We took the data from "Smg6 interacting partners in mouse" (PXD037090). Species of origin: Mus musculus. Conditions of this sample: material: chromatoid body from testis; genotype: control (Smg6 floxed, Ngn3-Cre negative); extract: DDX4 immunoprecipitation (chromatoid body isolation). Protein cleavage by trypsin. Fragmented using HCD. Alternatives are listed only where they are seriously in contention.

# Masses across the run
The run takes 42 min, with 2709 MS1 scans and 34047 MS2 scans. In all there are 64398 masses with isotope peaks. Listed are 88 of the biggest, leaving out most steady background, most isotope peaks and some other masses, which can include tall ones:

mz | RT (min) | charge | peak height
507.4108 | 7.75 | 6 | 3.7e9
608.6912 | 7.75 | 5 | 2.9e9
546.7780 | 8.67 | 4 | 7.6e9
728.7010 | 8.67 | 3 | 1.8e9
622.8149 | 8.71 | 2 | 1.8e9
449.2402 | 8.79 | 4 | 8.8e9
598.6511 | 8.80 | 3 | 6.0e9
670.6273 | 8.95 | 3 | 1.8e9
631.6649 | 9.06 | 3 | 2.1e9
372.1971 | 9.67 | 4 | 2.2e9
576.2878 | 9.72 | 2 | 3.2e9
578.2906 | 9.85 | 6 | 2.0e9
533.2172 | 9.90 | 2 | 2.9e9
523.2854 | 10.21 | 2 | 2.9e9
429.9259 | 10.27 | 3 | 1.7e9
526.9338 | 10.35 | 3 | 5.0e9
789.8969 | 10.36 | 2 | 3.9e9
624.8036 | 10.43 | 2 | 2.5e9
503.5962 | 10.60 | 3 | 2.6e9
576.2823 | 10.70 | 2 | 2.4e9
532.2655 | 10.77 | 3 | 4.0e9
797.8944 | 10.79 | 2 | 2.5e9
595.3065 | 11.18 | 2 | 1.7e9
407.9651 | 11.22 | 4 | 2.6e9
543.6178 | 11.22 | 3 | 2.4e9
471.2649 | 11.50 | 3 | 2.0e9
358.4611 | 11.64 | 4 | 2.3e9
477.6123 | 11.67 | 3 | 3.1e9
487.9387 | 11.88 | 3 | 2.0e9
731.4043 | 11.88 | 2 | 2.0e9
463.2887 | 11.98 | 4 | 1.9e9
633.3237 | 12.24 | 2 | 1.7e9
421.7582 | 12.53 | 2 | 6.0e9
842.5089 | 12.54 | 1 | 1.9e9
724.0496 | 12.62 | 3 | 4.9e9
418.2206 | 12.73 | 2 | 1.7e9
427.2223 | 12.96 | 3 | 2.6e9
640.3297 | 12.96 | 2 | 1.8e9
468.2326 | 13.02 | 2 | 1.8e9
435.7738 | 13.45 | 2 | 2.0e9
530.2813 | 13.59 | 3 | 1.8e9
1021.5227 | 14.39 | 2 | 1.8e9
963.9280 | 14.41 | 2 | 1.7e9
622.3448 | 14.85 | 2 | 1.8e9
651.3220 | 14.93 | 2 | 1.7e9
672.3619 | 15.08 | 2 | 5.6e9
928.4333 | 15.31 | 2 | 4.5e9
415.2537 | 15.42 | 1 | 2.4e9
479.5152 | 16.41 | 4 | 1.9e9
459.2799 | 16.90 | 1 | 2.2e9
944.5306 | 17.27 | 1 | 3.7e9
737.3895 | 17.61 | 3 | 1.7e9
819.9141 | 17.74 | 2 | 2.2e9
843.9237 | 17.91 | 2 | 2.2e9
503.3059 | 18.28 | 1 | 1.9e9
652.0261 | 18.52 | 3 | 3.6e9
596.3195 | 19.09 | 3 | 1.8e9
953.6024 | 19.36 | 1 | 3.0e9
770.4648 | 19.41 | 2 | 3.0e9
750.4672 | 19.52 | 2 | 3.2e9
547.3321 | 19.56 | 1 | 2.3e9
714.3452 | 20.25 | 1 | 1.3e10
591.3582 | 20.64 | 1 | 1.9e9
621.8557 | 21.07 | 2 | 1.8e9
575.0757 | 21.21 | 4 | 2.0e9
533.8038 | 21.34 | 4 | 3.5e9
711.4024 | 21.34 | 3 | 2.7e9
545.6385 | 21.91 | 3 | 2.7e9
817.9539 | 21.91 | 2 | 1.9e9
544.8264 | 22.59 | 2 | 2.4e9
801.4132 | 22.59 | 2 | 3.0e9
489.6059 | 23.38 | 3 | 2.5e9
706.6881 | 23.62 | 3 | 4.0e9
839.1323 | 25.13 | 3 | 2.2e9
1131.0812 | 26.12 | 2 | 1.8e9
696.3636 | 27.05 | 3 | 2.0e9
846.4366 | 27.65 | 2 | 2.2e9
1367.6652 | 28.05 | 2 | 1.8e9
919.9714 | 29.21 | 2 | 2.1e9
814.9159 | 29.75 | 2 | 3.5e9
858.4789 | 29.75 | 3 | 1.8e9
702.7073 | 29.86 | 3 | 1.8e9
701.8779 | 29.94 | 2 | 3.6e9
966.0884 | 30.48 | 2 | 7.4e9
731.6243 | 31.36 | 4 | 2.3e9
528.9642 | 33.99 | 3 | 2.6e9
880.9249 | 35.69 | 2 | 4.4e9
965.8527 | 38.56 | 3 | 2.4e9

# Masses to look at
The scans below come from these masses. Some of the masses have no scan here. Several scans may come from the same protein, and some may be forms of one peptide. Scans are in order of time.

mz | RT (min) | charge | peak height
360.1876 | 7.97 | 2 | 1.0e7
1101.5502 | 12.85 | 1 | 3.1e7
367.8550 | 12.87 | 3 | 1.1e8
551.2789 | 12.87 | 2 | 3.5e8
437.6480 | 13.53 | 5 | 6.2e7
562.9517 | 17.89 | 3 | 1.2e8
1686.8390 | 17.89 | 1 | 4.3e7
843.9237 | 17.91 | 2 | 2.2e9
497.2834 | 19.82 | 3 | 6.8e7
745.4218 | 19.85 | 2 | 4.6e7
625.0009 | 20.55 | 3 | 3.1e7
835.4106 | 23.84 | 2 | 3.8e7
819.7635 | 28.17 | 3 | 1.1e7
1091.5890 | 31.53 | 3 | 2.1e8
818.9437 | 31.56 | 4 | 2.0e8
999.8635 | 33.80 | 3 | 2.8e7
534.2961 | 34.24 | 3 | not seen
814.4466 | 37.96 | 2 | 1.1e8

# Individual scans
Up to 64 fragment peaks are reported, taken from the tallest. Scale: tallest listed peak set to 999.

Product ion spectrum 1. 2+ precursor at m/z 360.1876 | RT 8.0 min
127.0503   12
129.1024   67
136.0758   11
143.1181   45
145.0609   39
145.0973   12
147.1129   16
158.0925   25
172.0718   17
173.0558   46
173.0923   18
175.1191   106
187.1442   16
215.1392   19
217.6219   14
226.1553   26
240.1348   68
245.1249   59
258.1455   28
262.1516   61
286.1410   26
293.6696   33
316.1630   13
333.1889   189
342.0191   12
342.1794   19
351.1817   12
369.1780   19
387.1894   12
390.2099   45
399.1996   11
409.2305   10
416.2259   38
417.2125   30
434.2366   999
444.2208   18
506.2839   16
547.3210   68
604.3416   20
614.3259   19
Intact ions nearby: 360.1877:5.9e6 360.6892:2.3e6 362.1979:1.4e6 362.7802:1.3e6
Peptide call: DGITASR (prob. 99%)
Peak assignments: 145.06 a2 | 145.10 internal TA-CO | 158.09 y1-NH3 | 173.06 b2 | 173.09 internal TA | 175.12 y1 | 187.14 internal IT-CO | 215.14 internal IT | 217.62 y4(2+) | 245.12 y2-NH3 | 258.15 a3 | 262.15 y2 | 286.14 b3 | 293.67 y6-H2O(2+) | 316.16 y3-NH3 | 333.19 y3 | 351.18 p-H2O(2+) | 369.18 b4-H2O | 387.19 b4 | 416.23 y4-H2O | 417.21 y4-NH3 | 434.24 y4 | 547.32 y5 | 604.34 y6

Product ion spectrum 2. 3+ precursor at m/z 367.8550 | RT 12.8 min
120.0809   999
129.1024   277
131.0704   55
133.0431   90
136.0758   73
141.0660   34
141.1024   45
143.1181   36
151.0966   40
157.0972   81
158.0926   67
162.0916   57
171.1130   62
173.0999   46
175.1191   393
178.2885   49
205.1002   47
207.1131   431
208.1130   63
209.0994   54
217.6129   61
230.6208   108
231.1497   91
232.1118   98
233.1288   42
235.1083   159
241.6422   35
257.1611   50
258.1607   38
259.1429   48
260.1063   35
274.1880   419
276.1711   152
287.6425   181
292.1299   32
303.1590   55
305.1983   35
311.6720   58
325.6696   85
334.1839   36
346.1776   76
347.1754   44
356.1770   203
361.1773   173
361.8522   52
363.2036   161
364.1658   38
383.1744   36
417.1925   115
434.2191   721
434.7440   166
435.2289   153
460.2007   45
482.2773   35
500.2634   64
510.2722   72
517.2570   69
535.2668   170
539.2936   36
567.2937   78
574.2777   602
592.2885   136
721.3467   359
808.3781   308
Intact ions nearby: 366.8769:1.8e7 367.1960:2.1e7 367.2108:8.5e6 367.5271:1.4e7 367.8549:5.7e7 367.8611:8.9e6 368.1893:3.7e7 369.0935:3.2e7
Peptide call: KFSFGTC(cam)VR (prob. 99%)
Peak assignments: 120.08 imm(F) | 133.04 imm(C(cam)) | 158.09 y1-NH3 | 173.10 b3-H2O(2+) | 175.12 y1 | 207.11 internal FS-CO | 209.10 y3-NH3(2+) | 217.61 y3(2+) | 232.11 internal C(cam)V-CO | 235.11 internal FS | 257.16 y2-NH3 | 258.16 b2-H2O | 259.14 b2-NH3 | 260.11 internal C(cam)V | 274.19 y2 | 276.17 b2 | 287.64 y5-H2O(2+) | 292.13 internal SFG | 325.67 b6-H2O(2+) | 346.18 b3-NH3 | 361.18 y6-H2O(2+) | 361.85 p-H2O(3+) | 363.20 b3 | 417.19 y3-NH3 | 434.22 y3 | 482.28 a4 | 510.27 b4 | 517.26 y4-H2O | 535.27 y4 | 567.29 b5 | 574.28 y5-H2O | 592.29 y5 | 721.35 y6-H2O | 808.38 y7-H2O

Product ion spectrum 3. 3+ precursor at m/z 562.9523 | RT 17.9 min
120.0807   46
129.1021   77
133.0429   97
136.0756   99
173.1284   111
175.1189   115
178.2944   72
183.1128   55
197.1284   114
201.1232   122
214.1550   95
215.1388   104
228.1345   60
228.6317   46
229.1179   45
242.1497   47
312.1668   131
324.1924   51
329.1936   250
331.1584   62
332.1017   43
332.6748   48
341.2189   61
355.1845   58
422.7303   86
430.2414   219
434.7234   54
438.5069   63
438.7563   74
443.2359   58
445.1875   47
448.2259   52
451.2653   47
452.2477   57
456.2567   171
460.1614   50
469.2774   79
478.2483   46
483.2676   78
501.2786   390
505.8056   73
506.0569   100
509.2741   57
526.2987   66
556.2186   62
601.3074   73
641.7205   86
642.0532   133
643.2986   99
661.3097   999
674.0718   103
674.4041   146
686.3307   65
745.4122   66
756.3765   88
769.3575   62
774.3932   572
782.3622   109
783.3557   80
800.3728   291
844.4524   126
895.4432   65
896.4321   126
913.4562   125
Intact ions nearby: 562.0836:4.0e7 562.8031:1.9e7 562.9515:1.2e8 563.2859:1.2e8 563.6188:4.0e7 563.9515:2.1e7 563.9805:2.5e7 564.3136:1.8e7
Peptide call: QIVQGC(cam)NILC(cam)ATPGR (prob. 99%)
Peak assignments: 133.04 imm(C(cam)) | 175.12 y1 | 214.16 a2 | 228.13 internal VQ | 242.15 b2 | 312.17 y3-NH3 | 324.19 b3-NH3 | 329.19 y3 | 331.16 y6(2+) | 332.10 internal GC(cam)N | 341.22 b3 | 430.24 y4 | 445.19 internal VQGC(cam) | 451.27 b4-H2O | 452.25 b4-NH3 | 460.16 internal QGC(cam)N | 469.28 b4 | 483.27 y5-H2O | 501.28 y5 | 509.27 b5-NH3 | 526.30 b5 | 643.30 y6-H2O | 661.31 y6 | 686.33 b6 | 756.38 y7-H2O | 774.39 y7 | 782.36 b7-H2O | 800.37 b7 | 895.44 b8-H2O | 896.43 b8-NH3 | 913.46 b8

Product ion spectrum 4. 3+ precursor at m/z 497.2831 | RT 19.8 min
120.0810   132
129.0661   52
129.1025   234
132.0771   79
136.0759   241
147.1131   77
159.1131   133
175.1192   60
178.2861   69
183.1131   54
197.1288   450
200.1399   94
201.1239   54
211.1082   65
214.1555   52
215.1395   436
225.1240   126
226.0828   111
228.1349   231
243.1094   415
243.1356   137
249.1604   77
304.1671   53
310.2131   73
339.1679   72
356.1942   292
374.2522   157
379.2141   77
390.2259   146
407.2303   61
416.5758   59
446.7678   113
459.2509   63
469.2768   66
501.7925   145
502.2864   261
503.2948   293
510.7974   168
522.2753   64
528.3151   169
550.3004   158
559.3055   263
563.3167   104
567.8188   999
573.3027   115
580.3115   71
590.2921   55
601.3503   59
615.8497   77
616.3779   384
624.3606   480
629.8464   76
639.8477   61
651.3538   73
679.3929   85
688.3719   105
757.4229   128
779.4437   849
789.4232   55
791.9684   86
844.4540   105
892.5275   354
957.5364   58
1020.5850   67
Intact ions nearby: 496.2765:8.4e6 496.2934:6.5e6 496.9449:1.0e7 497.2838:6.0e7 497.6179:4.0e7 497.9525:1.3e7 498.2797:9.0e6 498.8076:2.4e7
Peptide call: ELINQIYLEARK (prob. 99%)
Peak assignments: 129.10 y1-H2O | 136.08 imm(Y) | 147.11 y1 | 200.14 internal IN-CO | 215.14 a2 | 225.12 b2-H2O | 228.13 internal IN | 243.11 internal NQ | 243.14 b2 | 356.19 internal INQ | 374.25 y3 | 390.23 y6(2+) | 416.58 y10(3+) | 446.77 y7(2+) | 469.28 internal LINQ | 501.79 y8-H2O(2+) | 502.29 y8-NH3(2+) | 503.29 y4 | 510.80 y8(2+) | 559.31 y9-NH3(2+) | 567.82 y9(2+) | 580.31 b5-H2O | 615.85 y10-NH3(2+) | 616.38 y5 | 624.36 y10(2+) | 779.44 y6 | 892.53 y7 | 1020.59 y8

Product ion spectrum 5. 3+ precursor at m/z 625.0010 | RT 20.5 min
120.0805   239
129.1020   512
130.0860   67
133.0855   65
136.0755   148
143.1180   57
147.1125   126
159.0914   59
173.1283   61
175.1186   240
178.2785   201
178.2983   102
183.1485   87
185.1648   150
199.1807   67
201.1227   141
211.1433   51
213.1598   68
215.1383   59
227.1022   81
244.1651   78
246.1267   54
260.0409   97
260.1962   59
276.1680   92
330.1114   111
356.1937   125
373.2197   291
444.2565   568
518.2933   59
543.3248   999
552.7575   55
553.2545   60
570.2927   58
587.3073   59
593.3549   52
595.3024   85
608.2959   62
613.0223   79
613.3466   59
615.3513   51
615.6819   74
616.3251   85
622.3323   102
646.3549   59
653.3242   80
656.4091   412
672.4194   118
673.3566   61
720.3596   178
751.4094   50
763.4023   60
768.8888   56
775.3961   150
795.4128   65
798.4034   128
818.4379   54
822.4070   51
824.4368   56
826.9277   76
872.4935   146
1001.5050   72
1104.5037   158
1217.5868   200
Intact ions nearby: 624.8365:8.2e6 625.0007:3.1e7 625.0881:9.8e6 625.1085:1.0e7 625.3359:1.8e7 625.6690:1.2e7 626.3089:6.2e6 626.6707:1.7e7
Peptide call: FKELQEPECIIVAPTR (prob. 98%)
Peak assignments: 120.08 imm(F) | 175.12 y1 | 185.16 internal IV-CO | 213.16 internal IV | 227.10 internal EP | 276.17 b2 | 330.11 internal PEC | 356.19 y3-NH3 | 373.22 y3 | 444.26 y4 | 518.29 b4 | 543.32 y5 | 552.76 b9(2+) | 553.25 b9(2+)+i | 646.35 b5 | 656.41 y6 | 775.40 b6 | 872.49 y8 | 1104.50 b9 | 1217.59 b10

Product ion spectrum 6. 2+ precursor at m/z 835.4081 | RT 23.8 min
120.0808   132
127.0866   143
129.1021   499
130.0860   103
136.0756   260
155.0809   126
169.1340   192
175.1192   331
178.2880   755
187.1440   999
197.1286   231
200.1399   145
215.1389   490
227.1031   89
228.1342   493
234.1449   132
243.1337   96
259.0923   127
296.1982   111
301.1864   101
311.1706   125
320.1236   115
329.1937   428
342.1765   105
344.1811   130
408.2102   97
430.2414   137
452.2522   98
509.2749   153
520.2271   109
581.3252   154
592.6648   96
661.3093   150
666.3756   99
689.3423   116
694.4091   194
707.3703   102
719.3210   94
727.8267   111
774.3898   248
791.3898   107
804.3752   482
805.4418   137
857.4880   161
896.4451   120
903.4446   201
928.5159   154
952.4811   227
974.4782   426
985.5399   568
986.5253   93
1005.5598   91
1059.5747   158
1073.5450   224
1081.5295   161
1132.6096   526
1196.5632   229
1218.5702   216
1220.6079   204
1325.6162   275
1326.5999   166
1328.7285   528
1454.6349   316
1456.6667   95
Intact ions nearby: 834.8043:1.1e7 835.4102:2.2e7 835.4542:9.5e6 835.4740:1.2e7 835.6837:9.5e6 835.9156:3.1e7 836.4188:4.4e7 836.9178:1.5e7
Compared with scan 3, the neutral mass is about 17.03 Da lighter. The peaks in common include that scan's y1, y3, y4, y6 and y7. Shifted by that mass: that scan's b4 to 452.25, b5 to 509.27.
Peptide call: (pyro)-QIVQGC(cam)NILC(cam)ATPGR (prob. 99%)
Peak assignments: 175.12 y1 | 197.13 a2 | 296.20 a3 | 329.19 y3 | 430.24 y4 | 452.25 b4 | 509.27 b5 | 661.31 y6 | 774.39 y7 | 896.45 b8 | 1218.57 y11
Likely co-fragmented peptide: SSYLFVAVGQVGGAC(cam)R (2+, m/z 835.92): 520.23 y5 | 804.38 y8 | 903.44 y9 | 974.48 y10

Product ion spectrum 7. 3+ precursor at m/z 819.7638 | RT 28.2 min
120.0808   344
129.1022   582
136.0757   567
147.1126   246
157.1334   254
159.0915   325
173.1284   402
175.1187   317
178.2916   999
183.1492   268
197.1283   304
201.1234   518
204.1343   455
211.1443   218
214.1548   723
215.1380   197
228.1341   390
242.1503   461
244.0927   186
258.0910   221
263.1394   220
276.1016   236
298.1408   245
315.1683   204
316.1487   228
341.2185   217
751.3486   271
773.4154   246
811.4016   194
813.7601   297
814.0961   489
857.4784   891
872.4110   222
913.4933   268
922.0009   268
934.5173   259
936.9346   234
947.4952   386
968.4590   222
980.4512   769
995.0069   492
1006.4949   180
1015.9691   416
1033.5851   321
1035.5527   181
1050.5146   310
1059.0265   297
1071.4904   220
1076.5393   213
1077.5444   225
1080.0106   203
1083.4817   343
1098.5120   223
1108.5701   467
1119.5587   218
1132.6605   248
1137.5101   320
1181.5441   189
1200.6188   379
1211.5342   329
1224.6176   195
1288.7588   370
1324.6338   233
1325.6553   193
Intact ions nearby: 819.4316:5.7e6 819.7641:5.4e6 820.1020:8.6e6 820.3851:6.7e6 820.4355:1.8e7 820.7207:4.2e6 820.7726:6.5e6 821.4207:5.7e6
Peptide call: QIVQGC(cam)NILC(cam)ATPGRLMDIIGK (prob. 60%); alternatively something unlisted (prob. 40%)
Peak assignments: 129.10 y1-H2O | 147.11 y1 | 204.13 y2 | 214.15 a2 | 242.15 b2 | 341.22 b3 | 813.76 p-H2O(3+) | 814.10 p-H2O(3+)+i | 995.01 y18(2+) | 1050.51 y19-NH3(2+) | 1059.03 y19(2+) | 1108.57 y20(2+)

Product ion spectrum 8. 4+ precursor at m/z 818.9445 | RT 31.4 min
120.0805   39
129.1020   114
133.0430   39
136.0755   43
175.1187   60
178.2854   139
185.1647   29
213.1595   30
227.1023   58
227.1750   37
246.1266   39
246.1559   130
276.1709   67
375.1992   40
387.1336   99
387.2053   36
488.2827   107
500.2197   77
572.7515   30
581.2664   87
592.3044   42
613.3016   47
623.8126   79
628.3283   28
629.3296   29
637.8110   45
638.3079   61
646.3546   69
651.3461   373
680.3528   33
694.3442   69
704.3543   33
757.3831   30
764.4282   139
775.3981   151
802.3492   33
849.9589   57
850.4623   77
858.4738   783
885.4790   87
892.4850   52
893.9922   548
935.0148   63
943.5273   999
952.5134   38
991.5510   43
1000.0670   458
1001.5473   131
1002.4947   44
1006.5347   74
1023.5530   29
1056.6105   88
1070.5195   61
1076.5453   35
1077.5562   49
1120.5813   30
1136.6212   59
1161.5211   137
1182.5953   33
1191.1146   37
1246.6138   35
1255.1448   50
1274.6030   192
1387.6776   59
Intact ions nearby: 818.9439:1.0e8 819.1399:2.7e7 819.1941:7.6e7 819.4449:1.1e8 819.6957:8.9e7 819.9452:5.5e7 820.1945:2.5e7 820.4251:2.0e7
Compared with scan 5, the neutral mass is about 1399.77 Da heavier. The peaks in common include scan 5's b2, b5, b6 and y1.
Peptide call: FKELQEPEC(cam)IIVAPTRELINQIYLEAR (prob. 90%)
Peak assignments: 120.08 imm(F) | 133.04 imm(C(cam)) | 136.08 imm(Y) | 175.12 y1 | 185.16 internal IV-CO | 213.16 internal IV | 227.10 internal EP | 227.18 internal II | 246.16 y2 | 276.17 b2 | 375.20 y3 | 387.13 internal PEC(cam) | 387.21 b3-H2O | 488.28 y4 | 500.22 internal PEC(cam)I | 572.75 b9-NH3(2+) | 581.27 b9(2+) | 613.30 internal PEC(cam)II | 629.33 b5-NH3 | 637.81 b10(2+) | 638.31 b10(2+)+i | 646.35 b5 | 651.35 y5 | 694.34 b11(2+) | 757.38 b6-H2O | 764.43 y6 | 775.40 b6 | 849.96 y14-NH3(2+) | 850.46 y14-NH3(2+)+i | 858.47 y14(2+) | 885.48 y15-NH3(2+) | 892.49 y7 | 893.99 y15(2+) | 935.01 y16-NH3(2+) | 943.53 y16(2+) | 991.55 y17-NH3(2+) | 1000.07 y17(2+) | 1006.53 y8 | 1056.61 y18(2+) | 1077.56 b18(2+) | 1136.62 y19(2+) | 1161.52 b9 | 1191.11 b20(2+) | 1246.61 a10 | 1255.14 b21(2+) | 1274.60 b10 | 1387.68 b11

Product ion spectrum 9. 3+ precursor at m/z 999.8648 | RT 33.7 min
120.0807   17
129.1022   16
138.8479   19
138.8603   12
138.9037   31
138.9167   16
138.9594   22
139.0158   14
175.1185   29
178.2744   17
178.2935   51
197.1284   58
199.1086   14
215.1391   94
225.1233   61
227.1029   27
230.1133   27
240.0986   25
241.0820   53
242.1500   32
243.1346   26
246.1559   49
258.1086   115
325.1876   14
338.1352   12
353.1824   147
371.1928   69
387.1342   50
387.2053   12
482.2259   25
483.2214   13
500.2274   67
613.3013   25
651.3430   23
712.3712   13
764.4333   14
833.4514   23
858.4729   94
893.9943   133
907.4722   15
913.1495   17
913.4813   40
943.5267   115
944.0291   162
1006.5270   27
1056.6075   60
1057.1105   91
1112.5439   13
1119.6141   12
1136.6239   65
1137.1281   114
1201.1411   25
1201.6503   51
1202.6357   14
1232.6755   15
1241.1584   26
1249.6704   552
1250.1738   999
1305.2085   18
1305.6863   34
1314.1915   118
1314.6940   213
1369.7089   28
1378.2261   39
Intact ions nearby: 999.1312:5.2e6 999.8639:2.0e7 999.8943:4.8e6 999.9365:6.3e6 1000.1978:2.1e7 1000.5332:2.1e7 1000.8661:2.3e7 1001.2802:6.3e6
Against scan 8, the neutral mass is about 275.18 Da lighter. Recurring here: scan 8's y5, y6, y8, y14(2+), y15(2+), y16(2+), y18(2+) and y19(2+). Shifted by that mass: that scan's b6 to 500.23 (b4 here).
Peptide call: ELQEPEC(cam)IIVAPTRELINQIYLEAR (prob. 99%)
Peak assignments: 175.12 y1 | 199.11 internal PT | 215.14 a2 | 225.12 b2-H2O | 227.10 internal EP | 230.11 internal QE-CO | 240.10 internal QE-H2O | 242.15 internal LQ | 243.13 b2 | 246.16 y2 | 258.11 internal QE | 353.18 b3-H2O | 371.19 b3 | 387.13 internal PEC(cam) | 387.21 internal C(cam)II | 482.23 b4-H2O | 500.23 b4 | 613.30 internal PEC(cam)II | 651.34 y5 | 712.37 internal PEC(cam)IIV | 764.43 y6 | 858.47 y14(2+) | 893.99 y15(2+) | 943.53 y16(2+) | 944.03 y16(2+)+i | 1006.53 y8 | 1056.61 y18(2+) | 1057.11 y18(2+)+i | 1119.61 y9 | 1136.62 y19(2+) | 1137.13 y19(2+)+i | 1201.14 y20(2+) | 1201.65 y20(2+)+i | 1241.16 y21-NH3(2+) | 1249.67 y21(2+) | 1250.17 y21(2+)+i | 1305.69 y22-NH3(2+) | 1314.19 y22(2+) | 1314.69 y22(2+)+i | 1369.71 y23-NH3(2+) | 1378.23 y23(2+)

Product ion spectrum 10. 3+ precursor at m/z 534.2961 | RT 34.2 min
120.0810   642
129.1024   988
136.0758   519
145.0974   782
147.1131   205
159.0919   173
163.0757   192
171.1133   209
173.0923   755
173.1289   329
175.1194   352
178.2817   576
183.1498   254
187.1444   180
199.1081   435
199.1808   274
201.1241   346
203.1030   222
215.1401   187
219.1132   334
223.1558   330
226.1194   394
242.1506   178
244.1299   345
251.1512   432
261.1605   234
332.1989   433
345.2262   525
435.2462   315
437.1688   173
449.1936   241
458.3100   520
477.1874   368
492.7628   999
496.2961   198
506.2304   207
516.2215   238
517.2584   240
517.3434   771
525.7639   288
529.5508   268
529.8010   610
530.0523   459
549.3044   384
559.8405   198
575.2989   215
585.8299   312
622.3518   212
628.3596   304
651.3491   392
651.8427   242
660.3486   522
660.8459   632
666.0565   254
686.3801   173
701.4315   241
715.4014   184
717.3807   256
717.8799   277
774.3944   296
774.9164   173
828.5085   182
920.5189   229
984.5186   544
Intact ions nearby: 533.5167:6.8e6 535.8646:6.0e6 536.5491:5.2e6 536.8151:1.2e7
Peptide call: TAAFLLPILAHM(ox)MR (prob. 55%); alternatively TAAFLLPILAHMM(ox)R (prob. 35%)
Peak assignments (best match): 120.08 imm(F) | 145.10 a2 | 173.09 b2 | 175.12 y1 | 226.12 b3-H2O | 244.13 b3 | 332.20 internal AFL | 492.76 y8(2+) | 549.30 y9(2+) | 920.52 y8-CH4SO | 984.52 y8

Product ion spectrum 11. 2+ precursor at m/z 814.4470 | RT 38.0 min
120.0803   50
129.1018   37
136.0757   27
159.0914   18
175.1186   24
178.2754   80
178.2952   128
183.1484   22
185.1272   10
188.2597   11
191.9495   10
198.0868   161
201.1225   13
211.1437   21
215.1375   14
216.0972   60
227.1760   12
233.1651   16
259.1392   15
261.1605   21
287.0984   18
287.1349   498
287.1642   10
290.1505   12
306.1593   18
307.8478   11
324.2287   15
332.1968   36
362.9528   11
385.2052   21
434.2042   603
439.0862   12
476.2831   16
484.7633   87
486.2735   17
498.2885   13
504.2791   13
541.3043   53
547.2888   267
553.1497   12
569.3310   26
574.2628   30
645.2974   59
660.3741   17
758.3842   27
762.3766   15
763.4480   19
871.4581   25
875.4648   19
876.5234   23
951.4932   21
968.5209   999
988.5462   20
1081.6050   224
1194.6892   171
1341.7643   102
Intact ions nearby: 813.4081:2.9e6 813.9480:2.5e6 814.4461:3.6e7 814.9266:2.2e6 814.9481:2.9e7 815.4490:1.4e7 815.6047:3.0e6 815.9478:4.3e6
Peptide call: (carb)-TAAFLLPILAHMMR (prob. 90%)
Peak assignments: 120.08 imm(F) | 175.12 y1 | 183.15 internal LP-CO | 185.13 internal LA | 198.09 b2-H2O | 211.14 internal LP | 216.10 b2 | 227.18 internal LL | 233.17 internal FL-CO | 259.14 a3 | 261.16 internal FL | 287.13 b3 | 290.15 internal AAF | 306.16 y2 | 324.23 internal LLP | 332.20 internal AFL | 434.20 b4 | 484.76 y8(2+) | 541.30 y9(2+) | 547.29 b5 | 574.26 y4 | 645.30 y5 | 660.37 b6 | 758.38 y6 | 871.46 y7 | 951.49 y8-NH3 | 968.52 y8 | 1081.61 y9 | 1194.69 y10 | 1341.76 y11

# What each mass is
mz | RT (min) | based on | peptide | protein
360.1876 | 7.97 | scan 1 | DGITASR | Ddx4
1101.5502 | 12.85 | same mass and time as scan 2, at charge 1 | KFSFGTC(cam)VR | Ddx4
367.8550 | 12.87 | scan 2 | KFSFGTC(cam)VR | Ddx4
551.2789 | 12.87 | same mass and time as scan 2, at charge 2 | KFSFGTC(cam)VR | Ddx4
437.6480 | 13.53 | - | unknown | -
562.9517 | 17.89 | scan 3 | QIVQGC(cam)NILC(cam)ATPGR | Ddx4
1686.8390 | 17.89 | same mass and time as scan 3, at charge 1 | QIVQGC(cam)NILC(cam)ATPGR | Ddx4
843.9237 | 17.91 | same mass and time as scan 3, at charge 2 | QIVQGC(cam)NILC(cam)ATPGR | Ddx4
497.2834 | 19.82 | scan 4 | ELINQIYLEARK | Ddx4
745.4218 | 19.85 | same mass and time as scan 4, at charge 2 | ELINQIYLEARK | Ddx4
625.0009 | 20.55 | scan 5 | FKELQEPECIIVAPTR | Ddx4
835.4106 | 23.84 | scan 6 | (pyro)-QIVQGC(cam)NILC(cam)ATPGR | Ddx4
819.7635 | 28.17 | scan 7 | QIVQGC(cam)NILC(cam)ATPGRLMDIIGK (uncertain) | Ddx4, if the peptide is right
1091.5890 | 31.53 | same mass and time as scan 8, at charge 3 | FKELQEPEC(cam)IIVAPTRELINQIYLEAR | Ddx4
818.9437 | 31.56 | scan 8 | FKELQEPEC(cam)IIVAPTRELINQIYLEAR | Ddx4
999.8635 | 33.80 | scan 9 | ELQEPEC(cam)IIVAPTRELINQIYLEAR | Ddx4
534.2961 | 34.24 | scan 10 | TAAFLLPILAHM(ox)MR (site uncertain) | Ddx4
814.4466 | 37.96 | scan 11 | (carb)-TAAFLLPILAHMMR | Ddx4

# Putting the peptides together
- Scans 1, 2, 3, 4, 5, 6, 8, 9, 10 and 11: 8 peptides of ATP-dependent RNA helicase DDX4 (Ddx4, Q61496). These scans cover residues 312-368 and 384-398 of its 702 residues. Scan 7 may belong here too.